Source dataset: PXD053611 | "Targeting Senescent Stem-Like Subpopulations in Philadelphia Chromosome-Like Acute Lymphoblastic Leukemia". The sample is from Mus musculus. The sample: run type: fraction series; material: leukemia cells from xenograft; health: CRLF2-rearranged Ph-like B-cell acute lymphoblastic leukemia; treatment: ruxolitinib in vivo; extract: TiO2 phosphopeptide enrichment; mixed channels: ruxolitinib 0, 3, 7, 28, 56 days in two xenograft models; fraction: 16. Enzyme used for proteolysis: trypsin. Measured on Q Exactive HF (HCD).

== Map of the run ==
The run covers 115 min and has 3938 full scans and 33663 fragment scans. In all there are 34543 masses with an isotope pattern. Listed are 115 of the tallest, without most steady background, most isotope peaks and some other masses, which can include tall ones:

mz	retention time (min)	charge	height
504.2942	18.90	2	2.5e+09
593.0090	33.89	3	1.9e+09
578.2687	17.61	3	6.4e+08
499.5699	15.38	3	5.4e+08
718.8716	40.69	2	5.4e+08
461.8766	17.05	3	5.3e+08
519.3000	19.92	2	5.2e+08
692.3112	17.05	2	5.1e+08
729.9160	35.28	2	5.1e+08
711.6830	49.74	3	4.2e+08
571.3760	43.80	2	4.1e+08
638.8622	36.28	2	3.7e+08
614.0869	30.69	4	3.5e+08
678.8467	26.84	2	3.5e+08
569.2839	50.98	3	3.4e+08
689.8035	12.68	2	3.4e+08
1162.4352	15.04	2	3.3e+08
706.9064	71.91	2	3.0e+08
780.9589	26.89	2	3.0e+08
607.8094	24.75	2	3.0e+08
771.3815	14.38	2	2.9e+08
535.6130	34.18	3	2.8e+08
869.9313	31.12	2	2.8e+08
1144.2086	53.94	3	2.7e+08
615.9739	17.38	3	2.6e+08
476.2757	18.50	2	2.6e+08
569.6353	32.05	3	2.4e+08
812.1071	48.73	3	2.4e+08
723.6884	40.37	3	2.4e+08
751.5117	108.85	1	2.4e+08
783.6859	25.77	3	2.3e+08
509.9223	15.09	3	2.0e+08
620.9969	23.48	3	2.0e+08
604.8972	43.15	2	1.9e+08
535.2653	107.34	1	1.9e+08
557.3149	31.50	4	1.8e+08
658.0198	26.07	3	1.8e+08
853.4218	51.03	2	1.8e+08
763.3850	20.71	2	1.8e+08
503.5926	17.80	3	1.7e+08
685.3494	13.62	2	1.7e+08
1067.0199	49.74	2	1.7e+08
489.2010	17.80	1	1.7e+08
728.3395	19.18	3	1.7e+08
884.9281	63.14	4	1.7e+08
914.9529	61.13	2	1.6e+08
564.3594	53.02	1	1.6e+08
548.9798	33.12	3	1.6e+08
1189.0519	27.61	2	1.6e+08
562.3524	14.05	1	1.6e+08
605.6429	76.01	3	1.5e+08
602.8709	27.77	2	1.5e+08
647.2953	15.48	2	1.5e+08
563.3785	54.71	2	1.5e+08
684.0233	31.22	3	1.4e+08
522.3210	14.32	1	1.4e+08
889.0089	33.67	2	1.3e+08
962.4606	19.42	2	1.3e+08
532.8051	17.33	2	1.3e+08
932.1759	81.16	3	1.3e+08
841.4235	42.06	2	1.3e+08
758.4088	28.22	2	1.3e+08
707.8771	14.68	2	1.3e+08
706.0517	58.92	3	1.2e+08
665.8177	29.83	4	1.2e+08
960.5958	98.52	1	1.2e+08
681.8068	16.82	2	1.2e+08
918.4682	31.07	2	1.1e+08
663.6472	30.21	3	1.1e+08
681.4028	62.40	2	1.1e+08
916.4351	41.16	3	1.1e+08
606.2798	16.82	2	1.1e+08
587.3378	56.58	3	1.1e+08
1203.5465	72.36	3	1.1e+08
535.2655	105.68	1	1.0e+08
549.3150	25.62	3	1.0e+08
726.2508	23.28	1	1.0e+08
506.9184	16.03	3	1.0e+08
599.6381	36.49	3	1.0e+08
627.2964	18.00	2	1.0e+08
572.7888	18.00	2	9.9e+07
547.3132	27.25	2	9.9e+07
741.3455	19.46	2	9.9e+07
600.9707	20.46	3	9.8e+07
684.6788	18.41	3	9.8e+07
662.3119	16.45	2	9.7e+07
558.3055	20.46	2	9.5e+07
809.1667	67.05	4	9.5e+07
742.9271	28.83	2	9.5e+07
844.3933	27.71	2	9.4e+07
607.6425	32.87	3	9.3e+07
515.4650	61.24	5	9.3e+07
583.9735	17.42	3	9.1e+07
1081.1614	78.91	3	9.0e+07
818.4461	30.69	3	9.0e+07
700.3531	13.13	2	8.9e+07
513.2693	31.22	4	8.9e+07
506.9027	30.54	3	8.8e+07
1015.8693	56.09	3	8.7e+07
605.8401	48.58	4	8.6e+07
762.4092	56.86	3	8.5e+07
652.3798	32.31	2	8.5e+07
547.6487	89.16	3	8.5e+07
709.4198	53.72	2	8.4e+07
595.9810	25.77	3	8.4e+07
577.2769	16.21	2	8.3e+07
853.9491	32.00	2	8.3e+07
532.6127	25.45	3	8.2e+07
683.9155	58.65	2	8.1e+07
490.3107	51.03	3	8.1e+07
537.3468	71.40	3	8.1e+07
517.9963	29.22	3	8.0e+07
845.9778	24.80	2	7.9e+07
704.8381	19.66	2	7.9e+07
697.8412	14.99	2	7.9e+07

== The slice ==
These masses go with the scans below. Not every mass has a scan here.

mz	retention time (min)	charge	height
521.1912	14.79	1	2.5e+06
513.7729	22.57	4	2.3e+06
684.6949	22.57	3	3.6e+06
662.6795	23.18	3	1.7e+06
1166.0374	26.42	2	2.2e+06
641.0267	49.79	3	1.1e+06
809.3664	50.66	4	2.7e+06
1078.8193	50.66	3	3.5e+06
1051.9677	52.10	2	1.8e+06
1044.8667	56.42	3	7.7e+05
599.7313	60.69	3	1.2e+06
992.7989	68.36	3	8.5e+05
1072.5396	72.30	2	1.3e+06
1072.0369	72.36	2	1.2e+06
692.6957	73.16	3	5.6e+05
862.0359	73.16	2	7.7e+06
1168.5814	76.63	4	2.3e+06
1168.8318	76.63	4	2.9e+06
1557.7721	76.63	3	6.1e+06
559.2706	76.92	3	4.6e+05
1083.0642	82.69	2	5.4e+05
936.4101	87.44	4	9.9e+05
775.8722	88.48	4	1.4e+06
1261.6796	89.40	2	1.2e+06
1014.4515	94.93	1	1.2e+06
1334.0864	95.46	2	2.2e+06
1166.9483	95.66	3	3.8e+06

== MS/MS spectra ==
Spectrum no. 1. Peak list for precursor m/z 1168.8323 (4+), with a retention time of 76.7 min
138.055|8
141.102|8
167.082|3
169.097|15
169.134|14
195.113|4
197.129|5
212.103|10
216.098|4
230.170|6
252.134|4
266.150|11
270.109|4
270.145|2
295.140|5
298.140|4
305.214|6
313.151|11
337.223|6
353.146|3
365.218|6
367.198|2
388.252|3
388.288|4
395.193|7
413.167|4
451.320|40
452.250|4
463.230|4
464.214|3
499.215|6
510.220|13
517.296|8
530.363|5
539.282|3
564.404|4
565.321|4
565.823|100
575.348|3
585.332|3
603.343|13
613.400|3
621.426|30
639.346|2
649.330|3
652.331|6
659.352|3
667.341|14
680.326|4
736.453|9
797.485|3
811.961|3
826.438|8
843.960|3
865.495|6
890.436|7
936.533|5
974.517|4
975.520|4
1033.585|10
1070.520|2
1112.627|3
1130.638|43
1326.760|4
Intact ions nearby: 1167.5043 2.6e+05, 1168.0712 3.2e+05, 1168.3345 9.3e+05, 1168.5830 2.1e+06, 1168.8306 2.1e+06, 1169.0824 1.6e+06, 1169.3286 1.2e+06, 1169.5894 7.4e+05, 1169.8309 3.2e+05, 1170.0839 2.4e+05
Proposed sequence: (tmtpro)-M(ox)SQPGS(ph)PS(ph)PK(tmtpro)TPTPSTPGDTQPNTPAPVPPAEDGIK(tmtpro) with an M+2 precursor
Match probability: 15%
Alternative assignments: (tmtpro)-M(ox)SQPGS(ph)PSPK(tmtpro)TPTPSTPGDTQPNT(ph)PAPVPPAEDGIK(tmtpro) with an M+2 precursor, probability 10%; (tmtpro)-M(ox)SQPGS(ph)PSPK(tmtpro)TPT(ph)PSTPGDTQPNTPAPVPPAEDGIK(tmtpro) with an M+2 precursor, probability 10%; (tmtpro)-M(ox)SQPGS(ph)PSPK(tmtpro)T(ph)PTPSTPGDTQPNTPAPVPPAEDGIK(tmtpro) with an M+2 precursor, probability 10%; none of these, probability 55%
Peak labels (first sequence):
565.823,y8++
1130.638,y8
451.320,y1
621.426,y3
169.097,internal PA
667.341,b3
169.134,internal PV-CO
510.220,internal PPAED
603.343,b3-CH4SO
313.151,internal SQP
266.150,internal PAP
212.103,internal PN
1033.585,y7
736.453,y4
517.296,y7++
141.102,internal PA-CO
395.193,internal PPAE
890.436,b6-H3PO4
305.214,intact tag
499.215,internal PGDTQ
365.218,internal PAPV
865.495,y5
295.140,internal SQP-H2O
936.533,y6
530.363,internal PK(tmtpro)
197.129,internal PV
216.098,internal SQ
195.113,internal PP
413.167,internal PAED
298.140,internal PAE
270.109,internal PGD
1326.760,y10
452.250,b1
564.404,y2
252.134,internal TPA-H2O
1112.627,y8-H2O
649.330,b3-H2O
539.282,b2
270.145,internal TPA
367.198,internal TPAP
639.346,a3

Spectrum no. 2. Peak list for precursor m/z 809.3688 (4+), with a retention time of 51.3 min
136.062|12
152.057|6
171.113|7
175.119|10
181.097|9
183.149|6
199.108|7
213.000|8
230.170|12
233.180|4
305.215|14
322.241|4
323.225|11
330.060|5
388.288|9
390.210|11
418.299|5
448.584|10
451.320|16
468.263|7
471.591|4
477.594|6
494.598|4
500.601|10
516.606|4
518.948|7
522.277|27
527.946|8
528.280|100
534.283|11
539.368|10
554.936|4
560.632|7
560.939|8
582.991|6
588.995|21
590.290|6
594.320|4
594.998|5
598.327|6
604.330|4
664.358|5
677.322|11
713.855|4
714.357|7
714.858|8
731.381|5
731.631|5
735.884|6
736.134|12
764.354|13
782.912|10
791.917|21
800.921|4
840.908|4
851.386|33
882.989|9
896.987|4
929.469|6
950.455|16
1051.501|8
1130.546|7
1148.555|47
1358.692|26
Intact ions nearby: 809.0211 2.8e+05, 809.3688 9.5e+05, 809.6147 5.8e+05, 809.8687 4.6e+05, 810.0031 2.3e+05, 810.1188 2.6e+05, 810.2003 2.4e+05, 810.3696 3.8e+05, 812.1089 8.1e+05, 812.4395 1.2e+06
Proposed sequence: (tmtpro)-LREQGTES(ph)RS(ph)ST(ph)PLPTVSSSAENTR
Match probability: 20%
Alternative assignments: (tmtpro)-LREQGTES(ph)RSS(ph)T(ph)PLPTVSSSAENTR, probability 20%; (tmtpro)-LREQGT(ph)ESRS(ph)ST(ph)PLPTVSSSAENTR, probability 15%; (tmtpro)-LREQGT(ph)ESRSS(ph)T(ph)PLPTVSSSAENTR, probability 15%; none of these, probability 30%
Peak labels (first sequence):
1148.555,y11
851.386,y8
1358.692,y13
950.455,y9
305.215,intact tag
764.354,y7
390.210,y3
677.322,y6
175.119,y1
1051.501,y10
1130.546,y11-H2O
590.290,y5
418.299,b1
594.320,b8-H3PO4++

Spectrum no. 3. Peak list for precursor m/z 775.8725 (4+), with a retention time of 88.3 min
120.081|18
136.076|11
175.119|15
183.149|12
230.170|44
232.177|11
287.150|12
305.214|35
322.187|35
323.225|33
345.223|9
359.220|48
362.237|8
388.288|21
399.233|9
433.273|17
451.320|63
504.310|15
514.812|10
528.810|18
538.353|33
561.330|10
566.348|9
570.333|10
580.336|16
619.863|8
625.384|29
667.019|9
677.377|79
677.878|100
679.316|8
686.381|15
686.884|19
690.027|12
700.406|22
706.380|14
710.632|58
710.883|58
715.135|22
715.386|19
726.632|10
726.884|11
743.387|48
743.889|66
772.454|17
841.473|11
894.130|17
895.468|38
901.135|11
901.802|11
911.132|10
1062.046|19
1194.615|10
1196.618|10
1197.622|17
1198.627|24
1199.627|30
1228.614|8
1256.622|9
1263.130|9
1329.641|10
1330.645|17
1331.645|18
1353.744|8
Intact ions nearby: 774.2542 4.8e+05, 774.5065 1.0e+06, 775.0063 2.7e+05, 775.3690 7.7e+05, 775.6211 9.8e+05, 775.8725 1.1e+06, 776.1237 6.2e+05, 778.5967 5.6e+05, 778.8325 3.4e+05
Proposed sequence: (tmtpro)-GAAGRPLELS(ph)DFRM(ox)EES(ph)FSSK(tmtpro) with an M+2 precursor
Match probability: 95%
Alternative assignments: none
Peak labels:
677.878,b11-H3PO4++ isotope
677.377,b11-H3PO4++
451.320,y1
359.220,b5++
305.214,intact tag
538.353,y2
625.384,y3
700.406,b5-NH3
120.081,immonium F
528.810,b8++
433.273,b2
772.454,y4
504.310,b3
841.473,y5-H3PO4
561.330,b4
399.233,b6-NH3++
362.237,b1
619.863,b10-H3PO4++
1353.744,b11-H3PO4

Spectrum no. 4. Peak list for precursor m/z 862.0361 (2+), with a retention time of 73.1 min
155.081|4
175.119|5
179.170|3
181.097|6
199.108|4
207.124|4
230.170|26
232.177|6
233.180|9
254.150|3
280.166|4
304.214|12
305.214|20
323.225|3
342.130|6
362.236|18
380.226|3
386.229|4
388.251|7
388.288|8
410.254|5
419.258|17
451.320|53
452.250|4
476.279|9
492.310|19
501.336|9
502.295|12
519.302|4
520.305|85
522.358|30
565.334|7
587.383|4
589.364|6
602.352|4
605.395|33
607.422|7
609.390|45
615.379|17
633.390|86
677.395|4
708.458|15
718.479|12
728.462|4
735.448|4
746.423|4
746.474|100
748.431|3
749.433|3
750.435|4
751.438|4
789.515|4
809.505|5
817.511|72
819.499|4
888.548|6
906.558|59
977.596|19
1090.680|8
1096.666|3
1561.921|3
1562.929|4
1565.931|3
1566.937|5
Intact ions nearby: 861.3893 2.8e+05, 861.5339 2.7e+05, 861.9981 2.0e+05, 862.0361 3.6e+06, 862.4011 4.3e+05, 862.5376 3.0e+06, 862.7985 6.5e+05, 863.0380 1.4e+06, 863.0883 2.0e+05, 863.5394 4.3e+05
Proposed sequence: (tmtpro)-GGTILAPTVSAK(tmtpro)
Match probability: 99%
Alternative assignments: none
Peak labels:
746.474,b5
633.390,b4
520.305,b3
817.511,b6
906.558,y6
451.320,y1
609.390,y3
605.395,a4
522.358,y2
305.214,intact tag
492.310,a3
977.596,y7
362.236,b1
615.379,b4-H2O
419.258,b2
708.458,y4
718.479,a5
502.295,b3-H2O
1090.680,y8
888.548,y6-H2O
181.097,internal PT-H2O
809.505,y5
789.515,a6
728.462,b5-H2O
199.108,internal PT
1096.666,b9-H2O

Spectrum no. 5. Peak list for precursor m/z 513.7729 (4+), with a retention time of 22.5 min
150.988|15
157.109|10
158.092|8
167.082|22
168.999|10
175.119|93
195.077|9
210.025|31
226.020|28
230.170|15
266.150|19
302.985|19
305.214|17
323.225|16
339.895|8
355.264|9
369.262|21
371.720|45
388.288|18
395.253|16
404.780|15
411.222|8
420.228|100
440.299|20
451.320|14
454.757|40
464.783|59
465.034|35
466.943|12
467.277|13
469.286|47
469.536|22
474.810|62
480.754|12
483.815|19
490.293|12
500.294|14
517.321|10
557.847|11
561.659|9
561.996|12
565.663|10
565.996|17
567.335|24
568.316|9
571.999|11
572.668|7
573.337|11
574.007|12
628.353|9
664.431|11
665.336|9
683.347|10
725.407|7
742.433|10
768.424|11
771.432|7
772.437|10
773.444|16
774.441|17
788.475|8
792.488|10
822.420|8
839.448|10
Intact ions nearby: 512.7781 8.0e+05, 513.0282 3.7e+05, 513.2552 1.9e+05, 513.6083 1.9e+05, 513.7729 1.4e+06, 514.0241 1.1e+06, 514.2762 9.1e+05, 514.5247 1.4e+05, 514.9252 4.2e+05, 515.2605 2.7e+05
Proposed sequence: (tmtpro)-K(tmtpro)AAS(ph)PS(ph)PQSVRR
Match probability: 99%
Alternative assignments: none
Peak labels:
175.119,y1
474.810,b4-H3PO4++
371.720,y6++
454.757,y8-H3PO4++
369.262,b1++
440.299,b3++
305.214,intact tag
404.780,b2++
500.294,y4-NH3
517.321,y4
742.433,y6
157.109,y1-H2O
628.353,y5-NH3
568.316,internal PQSVR
158.092,y1-NH3
725.407,y6-NH3

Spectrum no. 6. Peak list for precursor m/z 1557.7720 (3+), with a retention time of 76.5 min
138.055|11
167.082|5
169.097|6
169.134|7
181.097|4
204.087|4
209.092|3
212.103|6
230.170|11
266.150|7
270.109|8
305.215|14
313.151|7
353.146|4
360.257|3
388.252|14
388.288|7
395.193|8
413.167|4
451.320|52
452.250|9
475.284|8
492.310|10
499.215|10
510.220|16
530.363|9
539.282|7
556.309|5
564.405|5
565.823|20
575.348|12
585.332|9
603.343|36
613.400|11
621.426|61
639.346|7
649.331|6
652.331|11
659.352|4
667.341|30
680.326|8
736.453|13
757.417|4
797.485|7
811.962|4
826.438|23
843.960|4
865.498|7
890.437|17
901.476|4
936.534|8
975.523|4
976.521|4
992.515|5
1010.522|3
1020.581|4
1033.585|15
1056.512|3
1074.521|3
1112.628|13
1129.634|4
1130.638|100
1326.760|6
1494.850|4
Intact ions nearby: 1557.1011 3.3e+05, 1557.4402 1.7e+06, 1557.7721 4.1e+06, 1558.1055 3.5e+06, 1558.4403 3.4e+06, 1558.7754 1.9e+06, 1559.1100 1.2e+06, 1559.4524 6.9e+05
Proposed sequence: (tmtpro)-M(ox)SQPGS(ph)PSPK(tmtpro)TPTPSTPGDTQPNT(ph)PAPVPPAEDGIK(tmtpro) with an M+1 precursor
Match probability: 25%
Alternative assignments: (tmtpro)-M(ox)SQPGS(ph)PSPK(tmtpro)TPTPST(ph)PGDTQPNTPAPVPPAEDGIK(tmtpro) with an M+1 precursor, probability 10%; (tmtpro)-M(ox)SQPGS(ph)PSPK(tmtpro)TPT(ph)PSTPGDTQPNTPAPVPPAEDGIK(tmtpro) with an M+1 precursor, probability 10%; (tmtpro)-M(ox)SQPGSPS(ph)PK(tmtpro)TPTPSTPGDTQPNT(ph)PAPVPPAEDGIK(tmtpro) with an M+1 precursor, probability 5%; none of these, probability 50%
Peak labels (first sequence):
1130.638,y8
621.426,y3
451.320,y1
603.343,b3-CH4SO
667.341,b3
565.823,y8++
890.437,b6-H3PO4
510.220,internal PPAED
1033.585,y7
305.215,intact tag
1112.628,y8-H2O
736.453,y4
499.215,internal PGDTQ
452.250,b1
530.363,internal PK(tmtpro)
936.534,y6
395.193,internal PPAE
475.284,b2-CH4SO
270.109,internal PGD
865.498,y5
313.151,internal SQP
639.346,a3
539.282,b2
266.150,internal PAP
649.331,b3-H2O
1326.760,y10
169.097,internal PA
212.103,internal PN
564.405,y2
1494.850,y12
413.167,internal PAED
757.417,b5-CH4SO
1074.521,b8-H3PO4

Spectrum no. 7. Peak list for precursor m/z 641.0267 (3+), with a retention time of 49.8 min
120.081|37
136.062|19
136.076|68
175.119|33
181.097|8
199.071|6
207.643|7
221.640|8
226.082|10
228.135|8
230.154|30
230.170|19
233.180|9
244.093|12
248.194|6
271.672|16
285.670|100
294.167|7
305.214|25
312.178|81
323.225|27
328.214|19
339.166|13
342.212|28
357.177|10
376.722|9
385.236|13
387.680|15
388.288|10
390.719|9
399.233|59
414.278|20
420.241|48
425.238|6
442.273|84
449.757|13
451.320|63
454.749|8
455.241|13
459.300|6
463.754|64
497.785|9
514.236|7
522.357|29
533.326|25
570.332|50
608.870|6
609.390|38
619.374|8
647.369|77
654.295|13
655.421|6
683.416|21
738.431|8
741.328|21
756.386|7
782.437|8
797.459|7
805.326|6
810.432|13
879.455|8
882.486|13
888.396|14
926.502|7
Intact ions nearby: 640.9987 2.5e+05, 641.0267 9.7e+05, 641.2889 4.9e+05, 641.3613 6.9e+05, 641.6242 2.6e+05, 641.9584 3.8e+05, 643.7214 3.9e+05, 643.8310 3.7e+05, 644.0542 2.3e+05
Proposed sequence: (tmtpro)-HQLNELGSESAK(tmtpro)
Match probability: 99%
Alternative assignments: none
Peak labels:
285.670,b2++
442.273,b1
463.754,b5++
451.320,y1
399.233,b4++
570.332,b2
609.390,y3
522.357,y2
342.212,b3++
305.214,intact tag
683.416,b3
414.278,a1
339.166,internal LNE-H2O
455.241,b5-NH3++
882.486,y6
244.093,internal NE
226.082,internal NE-H2O
357.177,internal LNE
390.719,b4-NH3++
454.749,b5-H2O++
221.640,b1++
228.135,internal LN
738.431,y4
797.459,b4
926.502,b5
655.421,a3

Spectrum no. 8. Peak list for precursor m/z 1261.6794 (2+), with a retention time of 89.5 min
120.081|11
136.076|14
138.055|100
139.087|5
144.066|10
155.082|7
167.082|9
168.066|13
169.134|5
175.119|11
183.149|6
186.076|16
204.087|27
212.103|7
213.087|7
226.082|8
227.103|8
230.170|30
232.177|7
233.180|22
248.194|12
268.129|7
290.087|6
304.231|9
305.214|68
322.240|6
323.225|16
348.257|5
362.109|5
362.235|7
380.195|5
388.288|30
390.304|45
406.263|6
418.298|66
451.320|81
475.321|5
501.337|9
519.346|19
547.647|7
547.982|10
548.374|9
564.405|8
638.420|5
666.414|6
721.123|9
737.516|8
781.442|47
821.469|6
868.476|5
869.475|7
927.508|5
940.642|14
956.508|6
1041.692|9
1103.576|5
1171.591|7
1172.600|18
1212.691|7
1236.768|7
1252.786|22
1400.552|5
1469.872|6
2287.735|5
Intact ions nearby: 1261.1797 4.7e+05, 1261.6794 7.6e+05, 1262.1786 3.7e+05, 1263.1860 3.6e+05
Proposed sequence: (tmtpro)-LTFDSSFS(ph)PNTGK(tmtpro)K(tmtpro) with an M+1 precursor
Match probability: 70%
Alternative assignments: (tmtpro)-LTFDSS(ph)FSPNTGK(tmtpro)K(tmtpro) with an M+1 precursor, probability 25%
Peak labels (first sequence):
451.320,y1
305.214,intact tag
418.298,b1
781.442,b4
390.304,a1
1252.786,y6
519.346,b2
1172.600,b8-H3PO4 isotope
940.642,y3
120.081,immonium F
1041.692,y4
501.337,b2-H2O
869.475,b5 isotope
1171.591,b8-H3PO4
666.414,b3
638.420,a3
868.476,b5

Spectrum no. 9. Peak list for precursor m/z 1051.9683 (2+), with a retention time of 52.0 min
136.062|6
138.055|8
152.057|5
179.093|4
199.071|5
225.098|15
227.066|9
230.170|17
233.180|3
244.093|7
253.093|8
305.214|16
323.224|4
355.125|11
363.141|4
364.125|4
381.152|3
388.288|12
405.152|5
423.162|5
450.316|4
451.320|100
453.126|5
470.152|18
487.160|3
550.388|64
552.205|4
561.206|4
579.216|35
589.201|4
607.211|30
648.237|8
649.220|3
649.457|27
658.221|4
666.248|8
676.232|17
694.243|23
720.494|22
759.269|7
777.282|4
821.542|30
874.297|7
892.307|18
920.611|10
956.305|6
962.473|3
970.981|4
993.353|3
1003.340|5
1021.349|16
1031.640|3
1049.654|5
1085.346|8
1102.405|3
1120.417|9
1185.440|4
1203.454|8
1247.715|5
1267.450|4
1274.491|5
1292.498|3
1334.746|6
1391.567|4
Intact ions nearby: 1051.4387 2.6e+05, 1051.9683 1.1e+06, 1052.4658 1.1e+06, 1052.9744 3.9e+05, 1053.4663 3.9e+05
Proposed sequence: (ac)-S(ph)DQDHSM(ox)DEVTAVVK(tmtpro)
Match probability: 99%
Alternative assignments: none
Peak labels:
451.320,y1
550.388,y2
607.211,b5-H3PO4
821.542,y5
649.457,y3
694.243,b6-H3PO4
720.494,y4
470.152,b4-H3PO4
305.214,intact tag
225.098,internal HS
355.125,b3-H3PO4
920.611,y6
227.066,b2-H3PO4
253.093,internal DH
1085.346,b9-H3PO4
244.093,internal DQ
956.305,b8-H3PO4
1334.746,y10-CH4SO
1049.654,y7
1247.715,y9-CH4SO
777.282,b13++
487.160,internal DHSM(ox)
1031.640,y7-H2O
381.152,internal QDH

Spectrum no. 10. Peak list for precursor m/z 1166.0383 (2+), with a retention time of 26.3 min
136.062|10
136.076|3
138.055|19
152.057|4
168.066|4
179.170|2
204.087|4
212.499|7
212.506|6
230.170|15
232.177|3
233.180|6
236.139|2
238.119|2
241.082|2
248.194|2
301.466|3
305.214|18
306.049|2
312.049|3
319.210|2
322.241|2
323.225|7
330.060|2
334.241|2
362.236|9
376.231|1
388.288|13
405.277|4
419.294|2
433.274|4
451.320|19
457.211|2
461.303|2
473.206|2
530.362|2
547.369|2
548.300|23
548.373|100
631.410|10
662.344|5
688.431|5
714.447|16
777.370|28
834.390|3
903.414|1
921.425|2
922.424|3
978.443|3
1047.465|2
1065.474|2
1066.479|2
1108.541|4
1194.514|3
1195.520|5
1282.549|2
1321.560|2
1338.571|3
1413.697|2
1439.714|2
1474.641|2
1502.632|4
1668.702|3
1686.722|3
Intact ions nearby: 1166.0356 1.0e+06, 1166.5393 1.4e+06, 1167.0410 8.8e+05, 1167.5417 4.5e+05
Proposed sequence: (tmtpro)-GADNDGSGSESGYTT(ph)PK(tmtpro)
Match probability: 95%
Alternative assignments: none
Peak labels:
548.373,y2
777.370,b5
548.300,b3
451.320,y1
305.214,intact tag
631.410,y3-H3PO4
362.236,b1
662.344,b4
405.277,a2
433.274,b2
136.076,immonium Y
834.390,b6
1194.514,b10
978.443,b8
1338.571,b12
921.425,b7
1066.479,b9 isotope
1065.474,b9
530.362,y2-H2O
1047.465,b9-H2O
334.241,a1
903.414,b7-H2O

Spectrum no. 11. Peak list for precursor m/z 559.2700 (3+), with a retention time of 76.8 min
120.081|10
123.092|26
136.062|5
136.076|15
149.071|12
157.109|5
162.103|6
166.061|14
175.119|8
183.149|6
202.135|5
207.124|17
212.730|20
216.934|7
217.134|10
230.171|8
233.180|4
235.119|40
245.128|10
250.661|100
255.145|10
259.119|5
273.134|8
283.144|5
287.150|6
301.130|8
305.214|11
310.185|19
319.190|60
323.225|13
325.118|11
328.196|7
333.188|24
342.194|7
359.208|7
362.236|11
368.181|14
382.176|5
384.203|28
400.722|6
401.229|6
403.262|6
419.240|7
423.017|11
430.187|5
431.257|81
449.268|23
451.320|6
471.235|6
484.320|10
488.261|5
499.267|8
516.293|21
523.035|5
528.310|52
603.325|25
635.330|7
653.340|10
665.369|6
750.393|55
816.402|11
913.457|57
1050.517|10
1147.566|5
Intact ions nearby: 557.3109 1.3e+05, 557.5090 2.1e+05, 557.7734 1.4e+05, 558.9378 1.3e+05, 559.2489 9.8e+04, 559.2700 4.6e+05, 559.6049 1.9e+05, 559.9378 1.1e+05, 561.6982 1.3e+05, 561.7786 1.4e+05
Proposed sequence: (tmtpro)-GS(ph)PHYFSPFRP
Match probability: 99%
Alternative assignments: none
Peak labels:
431.257,b2-H3PO4
913.457,y7
750.393,y6
528.310,b3-H3PO4
603.325,y5
333.188,b4-H3PO4++
516.293,y4
136.076,immonium Y
305.214,intact tag
362.236,b1
1050.517,y8
120.081,immonium F
255.145,y2-NH3
499.267,y4-NH3
419.240,y3
401.229,y3-H2O
665.369,b4-H3PO4
488.261,internal SPFR
382.176,b4++
1147.566,y9

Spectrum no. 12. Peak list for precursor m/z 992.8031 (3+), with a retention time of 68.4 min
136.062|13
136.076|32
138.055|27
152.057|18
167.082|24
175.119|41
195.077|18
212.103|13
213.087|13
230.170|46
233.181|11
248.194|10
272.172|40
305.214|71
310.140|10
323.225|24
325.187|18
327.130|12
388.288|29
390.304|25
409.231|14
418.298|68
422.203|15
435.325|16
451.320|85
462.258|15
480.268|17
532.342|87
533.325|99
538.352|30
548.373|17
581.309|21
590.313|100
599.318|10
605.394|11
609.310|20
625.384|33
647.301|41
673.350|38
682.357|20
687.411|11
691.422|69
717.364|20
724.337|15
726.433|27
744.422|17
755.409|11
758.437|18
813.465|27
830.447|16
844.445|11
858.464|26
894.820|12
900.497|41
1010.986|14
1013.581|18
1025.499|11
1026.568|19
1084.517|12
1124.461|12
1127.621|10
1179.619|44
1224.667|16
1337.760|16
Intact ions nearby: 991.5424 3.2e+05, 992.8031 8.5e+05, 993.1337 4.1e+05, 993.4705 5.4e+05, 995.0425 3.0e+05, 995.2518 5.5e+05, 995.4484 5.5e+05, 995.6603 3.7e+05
Proposed sequence: (tmtpro)-LDHS(ph)RSNT(ph)PS(ph)PLNLSSTSSK(tmtpro)
Match probability: 40%
Alternative assignments: (tmtpro)-LDHSRS(ph)NT(ph)PS(ph)PLNLSSTSSK(tmtpro), probability 25%; (tmtpro)-LDHS(ph)RS(ph)NT(ph)PSPLNLSSTSSK(tmtpro), probability 10%; (tmtpro)-LDHS(ph)RS(ph)NTPS(ph)PLNLSSTSSK(tmtpro), probability 10%
Peak labels (first sequence):
533.325,b2
451.320,y1
305.214,intact tag
418.298,b1
900.497,y6
625.384,y3
538.352,y2
726.433,y4
813.465,y5
390.304,a1
1013.581,y7
325.187,internal PLN
1337.760,y10
1127.621,y8

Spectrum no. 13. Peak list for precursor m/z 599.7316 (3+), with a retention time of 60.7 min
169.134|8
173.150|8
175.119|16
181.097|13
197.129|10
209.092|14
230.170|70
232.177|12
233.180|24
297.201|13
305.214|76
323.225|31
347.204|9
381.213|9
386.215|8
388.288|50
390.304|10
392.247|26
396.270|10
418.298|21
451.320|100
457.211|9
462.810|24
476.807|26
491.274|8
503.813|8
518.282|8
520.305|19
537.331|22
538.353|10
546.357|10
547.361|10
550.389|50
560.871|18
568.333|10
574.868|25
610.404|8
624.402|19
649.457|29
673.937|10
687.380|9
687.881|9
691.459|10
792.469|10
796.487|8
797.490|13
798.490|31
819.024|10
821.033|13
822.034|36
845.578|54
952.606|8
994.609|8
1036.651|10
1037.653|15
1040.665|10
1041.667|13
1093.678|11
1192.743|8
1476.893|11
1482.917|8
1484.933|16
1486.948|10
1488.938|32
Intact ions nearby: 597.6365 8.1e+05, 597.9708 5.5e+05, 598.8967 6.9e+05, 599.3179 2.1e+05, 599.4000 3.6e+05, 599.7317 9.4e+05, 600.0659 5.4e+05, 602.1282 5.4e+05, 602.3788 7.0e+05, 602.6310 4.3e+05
Proposed sequence: (tmtpro)-SQK(tmtpro)PVVVK(tmtpro)
Match probability: 99%
Alternative assignments: none
Peak labels:
451.320,y1
305.214,intact tag
845.578,y5
550.389,y2
649.457,y3
392.247,b1
476.807,b3++
574.868,b5++
520.305,b2
624.402,b6++
673.937,b7++
952.606,b3

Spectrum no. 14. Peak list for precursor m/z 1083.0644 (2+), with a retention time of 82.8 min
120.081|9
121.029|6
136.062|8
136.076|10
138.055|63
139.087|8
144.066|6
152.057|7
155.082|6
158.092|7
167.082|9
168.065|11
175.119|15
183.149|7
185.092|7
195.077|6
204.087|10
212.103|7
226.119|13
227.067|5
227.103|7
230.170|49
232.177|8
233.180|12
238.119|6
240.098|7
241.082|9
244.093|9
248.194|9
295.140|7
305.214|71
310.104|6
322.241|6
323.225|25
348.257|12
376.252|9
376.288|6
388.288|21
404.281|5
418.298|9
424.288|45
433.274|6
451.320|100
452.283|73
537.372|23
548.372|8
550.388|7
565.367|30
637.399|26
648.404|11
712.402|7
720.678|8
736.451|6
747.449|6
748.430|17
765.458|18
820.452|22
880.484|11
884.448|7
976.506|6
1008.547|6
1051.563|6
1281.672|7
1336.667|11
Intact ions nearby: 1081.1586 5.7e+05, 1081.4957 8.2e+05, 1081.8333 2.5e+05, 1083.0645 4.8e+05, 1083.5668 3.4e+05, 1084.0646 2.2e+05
Proposed sequence: (tmtpro)-FIM(ox)GDSSVQDQWK(tmtpro)
Match probability: 99%
Alternative assignments: none
Peak labels:
451.320,y1
452.283,b1
305.214,intact tag
424.288,a1
565.367,b2
637.399,y2
537.372,a2
820.452,b5-CH4SO
765.458,y3
748.430,y3-NH3
1336.667,b10-CH4SO
880.484,y4
648.404,b3-CH4SO
120.081,immonium F
884.448,b5
1281.672,y8
712.402,b3
747.449,y3-H2O
1008.547,y5

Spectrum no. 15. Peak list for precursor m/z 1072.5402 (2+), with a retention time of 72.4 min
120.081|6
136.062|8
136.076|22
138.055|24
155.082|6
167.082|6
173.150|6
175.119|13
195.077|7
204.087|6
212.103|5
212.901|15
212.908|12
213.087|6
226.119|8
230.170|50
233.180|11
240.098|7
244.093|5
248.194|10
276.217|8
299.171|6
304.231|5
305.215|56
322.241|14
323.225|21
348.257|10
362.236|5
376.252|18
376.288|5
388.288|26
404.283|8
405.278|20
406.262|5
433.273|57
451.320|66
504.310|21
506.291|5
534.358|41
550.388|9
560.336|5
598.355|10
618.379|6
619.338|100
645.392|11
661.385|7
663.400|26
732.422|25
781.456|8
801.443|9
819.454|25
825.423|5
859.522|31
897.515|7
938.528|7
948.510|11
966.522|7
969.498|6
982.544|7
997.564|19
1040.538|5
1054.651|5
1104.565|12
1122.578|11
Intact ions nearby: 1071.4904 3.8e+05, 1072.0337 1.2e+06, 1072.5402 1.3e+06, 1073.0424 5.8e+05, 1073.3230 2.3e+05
Proposed sequence: (tmtpro)-QADLSFSS(ph)PVEM(ox)K(tmtpro) with an M+1 precursor
Match probability: 80%
Alternative assignments: (tmtpro)-QADLSFS(ph)SPVEM(ox)K(tmtpro) with an M+1 precursor, probability 15%
Peak labels (first sequence):
619.338,b3
451.320,y1
433.273,b1
305.215,intact tag
534.358,y2-CH4SO
859.522,y5-CH4SO
663.400,y3-CH4SO
732.422,b4
819.454,b5
504.310,b2
405.278,a1
1122.578,b8-H3PO4
948.510,b6-H2O
598.355,y2
801.443,b5-H2O
938.528,a6
966.522,b6
120.081,immonium F

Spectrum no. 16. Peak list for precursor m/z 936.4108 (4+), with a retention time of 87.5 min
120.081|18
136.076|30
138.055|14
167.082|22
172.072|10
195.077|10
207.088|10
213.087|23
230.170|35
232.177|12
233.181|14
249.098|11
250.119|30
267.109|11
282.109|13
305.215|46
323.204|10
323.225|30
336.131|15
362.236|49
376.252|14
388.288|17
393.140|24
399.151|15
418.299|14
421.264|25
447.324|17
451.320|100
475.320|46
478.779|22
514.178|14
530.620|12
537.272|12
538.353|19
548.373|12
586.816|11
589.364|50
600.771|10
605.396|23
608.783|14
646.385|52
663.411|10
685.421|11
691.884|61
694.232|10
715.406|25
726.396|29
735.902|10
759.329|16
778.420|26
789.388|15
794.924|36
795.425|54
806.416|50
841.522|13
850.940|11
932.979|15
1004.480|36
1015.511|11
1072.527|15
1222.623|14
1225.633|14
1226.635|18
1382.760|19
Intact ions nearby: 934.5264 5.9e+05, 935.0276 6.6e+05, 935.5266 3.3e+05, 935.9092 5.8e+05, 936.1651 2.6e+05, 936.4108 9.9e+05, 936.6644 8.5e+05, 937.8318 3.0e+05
Proposed sequence: (tmtpro)-GLNGC(cam)ES(ph)PDADDYFEHS(ph)PLSEDRFSK(tmtpro) with an M+2 precursor
Match probability: 99%
Alternative assignments: none
Peak labels:
451.320,y1
691.884,y9++
795.425,y11-H3PO4++ isotope
646.385,b4
806.416,b5
589.364,b3
362.236,b1
305.215,intact tag
475.320,b2
1004.480,b7-H3PO4
794.924,y11-H3PO4++
136.076,immonium Y
726.396,y10-H3PO4++
778.420,a5
421.264,y4++
213.087,internal PD
478.779,y5++
538.353,y2
1382.760,y9
120.081,immonium F
447.324,a2
399.151,internal PDAD
789.388,b5-NH3
932.979,y13-H3PO4++
514.178,internal PDADD
841.522,y4
586.816,y7++
267.109,internal EH
249.098,internal EH-H2O
685.421,y3
172.072,internal NG

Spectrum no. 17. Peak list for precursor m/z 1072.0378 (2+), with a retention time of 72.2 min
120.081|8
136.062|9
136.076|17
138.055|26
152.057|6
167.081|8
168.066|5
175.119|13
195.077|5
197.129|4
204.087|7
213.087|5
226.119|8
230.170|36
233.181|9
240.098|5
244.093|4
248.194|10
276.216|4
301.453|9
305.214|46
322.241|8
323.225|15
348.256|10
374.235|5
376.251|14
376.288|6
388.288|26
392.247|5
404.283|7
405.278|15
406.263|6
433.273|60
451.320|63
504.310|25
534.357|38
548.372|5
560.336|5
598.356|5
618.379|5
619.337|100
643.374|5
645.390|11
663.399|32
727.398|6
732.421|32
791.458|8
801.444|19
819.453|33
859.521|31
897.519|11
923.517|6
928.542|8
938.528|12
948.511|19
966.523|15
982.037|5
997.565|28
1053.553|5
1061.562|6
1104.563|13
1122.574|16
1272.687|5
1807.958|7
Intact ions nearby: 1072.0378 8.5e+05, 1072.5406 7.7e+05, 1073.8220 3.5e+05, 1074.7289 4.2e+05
Proposed sequence: (tmtpro)-QADLSFSS(ph)PVEM(ox)K(tmtpro)
Match probability: 98%
Alternative assignments: none
Peak labels:
619.337,b3
451.320,y1
433.273,b1
305.214,intact tag
534.357,y2-CH4SO
819.453,b5
732.421,b4
663.399,y3-CH4SO
859.521,y5-CH4SO
504.310,b2
801.444,b5-H2O
948.511,b6-H2O
1122.574,b8-H3PO4
405.278,a1
966.523,b6
938.528,a6
791.458,a5
120.081,immonium F
923.517,y5
727.398,y3
1053.553,b7
598.356,y2
197.129,internal PV

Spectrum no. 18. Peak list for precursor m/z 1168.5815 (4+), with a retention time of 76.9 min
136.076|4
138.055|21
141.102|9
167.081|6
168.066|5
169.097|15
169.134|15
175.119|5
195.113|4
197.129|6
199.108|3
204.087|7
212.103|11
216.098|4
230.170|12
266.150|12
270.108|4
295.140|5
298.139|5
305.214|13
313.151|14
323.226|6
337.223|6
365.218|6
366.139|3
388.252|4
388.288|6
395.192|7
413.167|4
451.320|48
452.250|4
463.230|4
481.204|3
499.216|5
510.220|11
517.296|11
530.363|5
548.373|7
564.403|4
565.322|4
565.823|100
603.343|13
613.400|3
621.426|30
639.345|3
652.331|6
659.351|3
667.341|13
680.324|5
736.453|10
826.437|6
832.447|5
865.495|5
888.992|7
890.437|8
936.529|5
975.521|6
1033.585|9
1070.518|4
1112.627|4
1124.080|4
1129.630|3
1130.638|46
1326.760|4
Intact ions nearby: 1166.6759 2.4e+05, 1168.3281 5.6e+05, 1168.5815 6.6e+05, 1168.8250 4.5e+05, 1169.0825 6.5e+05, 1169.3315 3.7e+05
Proposed sequence: (tmtpro)-M(ox)SQPGS(ph)PS(ph)PK(tmtpro)TPTPSTPGDTQPNTPAPVPPAEDGIK(tmtpro) with an M+1 precursor
Match probability: 15%
Alternative assignments: (tmtpro)-M(ox)SQPGS(ph)PSPK(tmtpro)TPTPSTPGDTQPNT(ph)PAPVPPAEDGIK(tmtpro) with an M+1 precursor, probability 10%; (tmtpro)-M(ox)SQPGS(ph)PSPK(tmtpro)TPT(ph)PSTPGDTQPNTPAPVPPAEDGIK(tmtpro) with an M+1 precursor, probability 10%; (tmtpro)-M(ox)SQPGS(ph)PSPK(tmtpro)TPTPST(ph)PGDTQPNTPAPVPPAEDGIK(tmtpro) with an M+1 precursor, probability 10%; none of these, probability 55%
Peak labels (first sequence):
565.823,y8++
451.320,y1
1130.638,y8
621.426,y3
169.097,internal PA
169.134,internal PV-CO
313.151,internal SQP
667.341,b3
305.214,intact tag
603.343,b3-CH4SO
266.150,internal PAP
212.103,internal PN
517.296,y7++
510.220,internal PPAED
736.453,y4
141.102,internal PA-CO
1033.585,y7
890.437,b6-H3PO4
395.192,internal PPAE
365.218,internal PAPV
197.129,internal PV
530.363,internal PK(tmtpro)
499.216,internal PGDTQ
298.139,internal PAE
295.140,internal SQP-H2O
865.495,y5
936.529,y6
195.113,internal PP
452.250,b1
1326.760,y10
413.167,internal PAED
1112.627,y8-H2O
270.108,internal PGD
216.098,internal SQ
564.403,y2
199.108,internal TP
639.345,a3

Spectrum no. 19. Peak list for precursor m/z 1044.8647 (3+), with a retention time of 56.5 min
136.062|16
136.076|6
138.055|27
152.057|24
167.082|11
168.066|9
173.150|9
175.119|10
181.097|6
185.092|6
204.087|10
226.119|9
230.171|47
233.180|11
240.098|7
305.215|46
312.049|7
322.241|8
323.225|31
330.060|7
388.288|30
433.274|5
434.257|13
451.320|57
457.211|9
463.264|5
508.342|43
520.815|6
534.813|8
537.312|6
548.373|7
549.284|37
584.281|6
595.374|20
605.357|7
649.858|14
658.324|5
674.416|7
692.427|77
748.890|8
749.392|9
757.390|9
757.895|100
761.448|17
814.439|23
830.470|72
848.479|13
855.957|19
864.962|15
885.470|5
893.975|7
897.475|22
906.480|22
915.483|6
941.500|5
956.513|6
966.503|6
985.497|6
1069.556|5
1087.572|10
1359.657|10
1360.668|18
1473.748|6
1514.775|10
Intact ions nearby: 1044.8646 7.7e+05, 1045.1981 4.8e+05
Proposed sequence: (tmtpro)-EDSK(tmtpro)TETDITTVEQSS(ph)PSGK(tmtpro) with an M+1 precursor
Match probability: 95%
Alternative assignments: none
Peak labels:
757.895,b8++
692.427,y4
451.320,y1
305.215,intact tag
508.342,y2
549.284,b2
814.439,b9++
906.480,b11-H2O++
595.374,y3
855.957,b10-H2O++
761.448,y5-H3PO4
864.962,b10++
649.858,b6++
434.257,b1
848.479,y6-H3PO4
167.082,internal PS-H2O
1514.775,b8
749.392,b8-H2O++ isotope
534.813,b4++
748.890,b8-H2O++
674.416,y4-H2O
915.483,b11++
185.092,internal PS
956.513,b12-NH3++

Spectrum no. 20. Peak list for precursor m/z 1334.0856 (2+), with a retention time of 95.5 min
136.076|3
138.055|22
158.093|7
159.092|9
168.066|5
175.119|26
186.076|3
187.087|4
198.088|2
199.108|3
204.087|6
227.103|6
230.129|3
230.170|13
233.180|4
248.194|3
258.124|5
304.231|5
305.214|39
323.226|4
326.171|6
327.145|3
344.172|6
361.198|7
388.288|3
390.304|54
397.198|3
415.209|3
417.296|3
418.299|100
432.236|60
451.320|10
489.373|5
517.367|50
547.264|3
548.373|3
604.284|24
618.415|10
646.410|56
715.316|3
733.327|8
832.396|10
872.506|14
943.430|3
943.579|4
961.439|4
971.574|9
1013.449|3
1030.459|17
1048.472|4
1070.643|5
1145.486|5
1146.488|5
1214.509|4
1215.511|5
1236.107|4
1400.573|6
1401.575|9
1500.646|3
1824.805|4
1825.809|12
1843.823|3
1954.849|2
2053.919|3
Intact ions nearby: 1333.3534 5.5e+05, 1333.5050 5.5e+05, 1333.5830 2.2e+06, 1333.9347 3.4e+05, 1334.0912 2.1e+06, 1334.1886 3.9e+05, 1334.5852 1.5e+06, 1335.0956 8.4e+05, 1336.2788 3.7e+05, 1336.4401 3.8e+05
Proposed sequence: unknown

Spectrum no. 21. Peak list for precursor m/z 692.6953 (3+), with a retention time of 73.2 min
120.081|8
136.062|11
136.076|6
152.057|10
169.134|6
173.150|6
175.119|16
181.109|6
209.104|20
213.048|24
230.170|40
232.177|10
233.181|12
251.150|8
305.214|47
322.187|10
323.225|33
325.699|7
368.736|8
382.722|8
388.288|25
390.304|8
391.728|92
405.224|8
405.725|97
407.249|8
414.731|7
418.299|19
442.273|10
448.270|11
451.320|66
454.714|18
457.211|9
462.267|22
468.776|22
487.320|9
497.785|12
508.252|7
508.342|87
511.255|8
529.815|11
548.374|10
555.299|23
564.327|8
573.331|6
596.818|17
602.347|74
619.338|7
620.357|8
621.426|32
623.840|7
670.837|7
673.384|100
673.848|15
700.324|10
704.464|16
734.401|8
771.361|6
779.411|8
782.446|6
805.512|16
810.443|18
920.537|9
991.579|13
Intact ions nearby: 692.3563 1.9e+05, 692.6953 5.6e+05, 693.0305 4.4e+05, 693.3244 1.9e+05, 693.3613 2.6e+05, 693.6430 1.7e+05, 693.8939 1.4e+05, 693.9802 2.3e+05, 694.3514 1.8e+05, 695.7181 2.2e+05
Proposed sequence: (tmtpro)-IS(ph)DAHLADTM(ox)IGK(tmtpro)
Match probability: 99%
Alternative assignments: none
Peak labels:
673.384,b4-H3PO4
405.725,b5-H3PO4++
508.342,y2
602.347,b3-H3PO4
451.320,y1
305.214,intact tag
621.426,y3
555.299,b8-H3PO4++
462.267,b6-H3PO4++
209.104,internal AH
418.299,b1
454.714,b5++
810.443,b5-H3PO4
805.512,y5-CH4SO
704.464,y4-CH4SO
991.579,y7-CH4SO
497.785,b7-H3PO4++
322.187,internal AHL
700.324,b3
920.537,y6-CH4SO
487.320,b2-H3PO4
511.255,b6++
251.150,internal HL
390.304,a1
771.361,b4
181.109,internal AH-CO

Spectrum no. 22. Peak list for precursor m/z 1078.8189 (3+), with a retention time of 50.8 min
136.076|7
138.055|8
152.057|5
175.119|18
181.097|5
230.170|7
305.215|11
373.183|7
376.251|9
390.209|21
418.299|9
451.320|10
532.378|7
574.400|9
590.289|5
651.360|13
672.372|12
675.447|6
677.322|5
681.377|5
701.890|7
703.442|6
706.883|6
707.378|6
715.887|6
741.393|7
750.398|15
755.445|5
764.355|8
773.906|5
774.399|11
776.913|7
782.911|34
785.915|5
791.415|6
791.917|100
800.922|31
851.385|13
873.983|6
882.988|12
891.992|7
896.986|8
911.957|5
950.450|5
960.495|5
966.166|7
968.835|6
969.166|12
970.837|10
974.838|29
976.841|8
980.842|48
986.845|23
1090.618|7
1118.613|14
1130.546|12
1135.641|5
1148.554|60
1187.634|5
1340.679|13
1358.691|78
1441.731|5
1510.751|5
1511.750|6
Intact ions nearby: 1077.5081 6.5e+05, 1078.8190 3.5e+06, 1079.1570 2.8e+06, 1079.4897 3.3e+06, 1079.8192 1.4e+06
Proposed sequence: (tmtpro)-LREQGTESRS(ph)S(ph)T(ph)PLPTVSSSAENTR
Match probability: 90%
Alternative assignments: (tmtpro)-LREQGTES(ph)RSS(ph)T(ph)PLPTVSSSAENTR, probability 5%
Peak labels (first sequence):
1358.691,y13
1148.554,y11
390.209,y3
175.119,y1
1118.613,b7
851.385,y8
1340.679,y13-H2O
672.372,b9-H2O++
1130.546,y11-H2O
305.215,intact tag
418.299,b1
574.400,b2
764.355,y7
1090.618,a7
373.183,y3-NH3
703.442,b3
675.447,a3
715.887,b10-H3PO4++
950.450,y9
677.322,y6
590.289,y5
681.377,b9++
1441.731,y14-H3PO4
1187.634,b8-H2O

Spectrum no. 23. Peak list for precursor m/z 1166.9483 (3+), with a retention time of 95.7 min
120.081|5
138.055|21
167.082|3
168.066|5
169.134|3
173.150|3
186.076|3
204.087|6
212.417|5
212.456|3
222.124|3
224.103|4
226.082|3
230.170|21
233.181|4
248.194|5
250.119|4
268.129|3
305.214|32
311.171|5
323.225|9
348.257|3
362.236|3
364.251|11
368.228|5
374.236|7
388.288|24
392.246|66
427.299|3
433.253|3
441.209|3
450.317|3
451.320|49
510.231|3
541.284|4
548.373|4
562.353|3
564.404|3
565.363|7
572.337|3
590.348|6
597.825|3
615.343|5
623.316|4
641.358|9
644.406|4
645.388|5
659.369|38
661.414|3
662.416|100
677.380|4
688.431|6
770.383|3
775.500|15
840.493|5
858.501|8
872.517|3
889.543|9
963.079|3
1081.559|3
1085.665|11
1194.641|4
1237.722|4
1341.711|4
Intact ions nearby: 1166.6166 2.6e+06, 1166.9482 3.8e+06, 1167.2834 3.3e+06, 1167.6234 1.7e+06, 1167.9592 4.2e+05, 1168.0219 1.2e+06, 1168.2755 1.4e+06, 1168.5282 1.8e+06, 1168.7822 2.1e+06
Proposed sequence: (tmtpro)-SPTSPT(ph)QNLFPASK(tmtpro)TS(ph)PVNLPNK(tmtpro) with an M+1 precursor
Match probability: 30%
Alternative assignments: (tmtpro)-SPTS(ph)PTQNLFPASK(tmtpro)TS(ph)PVNLPNK(tmtpro) with an M+1 precursor, probability 20%; (tmtpro)-SPTSPTQNLFPAS(ph)K(tmtpro)TS(ph)PVNLPNK(tmtpro) with an M+1 precursor, probability 10%; (tmtpro)-SPTSPTQNLFPASK(tmtpro)T(ph)S(ph)PVNLPNK(tmtpro) with an M+1 precursor, probability 10%; none of these, probability 30%
Peak labels (first sequence):
662.416,y3
392.246,b1
451.320,y1
659.369,b4-H2O
305.214,intact tag
775.500,y4
364.251,a1
1085.665,y7
889.543,y5
565.363,y2
590.348,b3
688.431,internal PASK(tmtpro)
311.171,internal PVN
645.388,y3-NH3
120.081,immonium F
644.406,y3-H2O
677.380,b4
572.337,b3-H2O
562.353,a3
872.517,y5-NH3

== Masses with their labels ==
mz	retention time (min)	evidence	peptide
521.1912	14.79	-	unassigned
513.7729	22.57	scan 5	(tmtpro)-K(tmtpro)AAS(ph)PS(ph)PQSVRR
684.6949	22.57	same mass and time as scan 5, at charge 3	(tmtpro)-K(tmtpro)AAS(ph)PS(ph)PQSVRR
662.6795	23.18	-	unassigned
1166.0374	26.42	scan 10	(tmtpro)-GADNDGSGSESGYTT(ph)PK(tmtpro)
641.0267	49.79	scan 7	(tmtpro)-HQLNELGSESAK(tmtpro)
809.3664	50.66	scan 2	(tmtpro)-LREQGTES(ph)RS(ph)ST(ph)PLPTVSSSAENTR (only a guess)
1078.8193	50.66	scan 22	(tmtpro)-LREQGTESRS(ph)S(ph)T(ph)PLPTVSSSAENTR (site uncertain)
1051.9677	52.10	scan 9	(ac)-S(ph)DQDHSM(ox)DEVTAVVK(tmtpro)
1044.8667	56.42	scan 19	(tmtpro)-EDSK(tmtpro)TETDITTVEQSS(ph)PSGK(tmtpro) with an M+1 precursor
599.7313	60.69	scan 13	(tmtpro)-SQK(tmtpro)PVVVK(tmtpro)
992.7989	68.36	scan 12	(tmtpro)-LDHS(ph)RSNT(ph)PS(ph)PLNLSSTSSK(tmtpro) (site uncertain)
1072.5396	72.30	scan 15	(tmtpro)-QADLSFSS(ph)PVEM(ox)K(tmtpro) with an M+1 precursor (site uncertain)
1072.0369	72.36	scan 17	(tmtpro)-QADLSFSS(ph)PVEM(ox)K(tmtpro)
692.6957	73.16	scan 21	(tmtpro)-IS(ph)DAHLADTM(ox)IGK(tmtpro)
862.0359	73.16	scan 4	(tmtpro)-GGTILAPTVSAK(tmtpro)
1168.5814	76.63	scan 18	(tmtpro)-M(ox)SQPGS(ph)PS(ph)PK(tmtpro)TPTPSTPGDTQPNTPAPVPPAEDGIK(tmtpro) with an M+1 precursor (only a guess)
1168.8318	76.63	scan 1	(tmtpro)-M(ox)SQPGS(ph)PS(ph)PK(tmtpro)TPTPSTPGDTQPNTPAPVPPAEDGIK(tmtpro) with an M+2 precursor (only a guess)
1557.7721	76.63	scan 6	(tmtpro)-M(ox)SQPGS(ph)PSPK(tmtpro)TPTPSTPGDTQPNT(ph)PAPVPPAEDGIK(tmtpro) with an M+1 precursor (only a guess)
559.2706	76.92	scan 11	(tmtpro)-GS(ph)PHYFSPFRP
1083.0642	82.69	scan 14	(tmtpro)-FIM(ox)GDSSVQDQWK(tmtpro)
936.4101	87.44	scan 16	(tmtpro)-GLNGC(cam)ES(ph)PDADDYFEHS(ph)PLSEDRFSK(tmtpro) with an M+2 precursor
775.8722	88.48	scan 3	(tmtpro)-GAAGRPLELS(ph)DFRM(ox)EES(ph)FSSK(tmtpro) with an M+2 precursor
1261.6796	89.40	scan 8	(tmtpro)-LTFDSSFS(ph)PNTGK(tmtpro)K(tmtpro) with an M+1 precursor (site uncertain)
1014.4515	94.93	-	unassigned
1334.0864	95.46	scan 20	unassigned
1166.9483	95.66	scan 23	(tmtpro)-SPTSPT(ph)QNLFPASK(tmtpro)TS(ph)PVNLPNK(tmtpro) with an M+1 precursor (only a guess)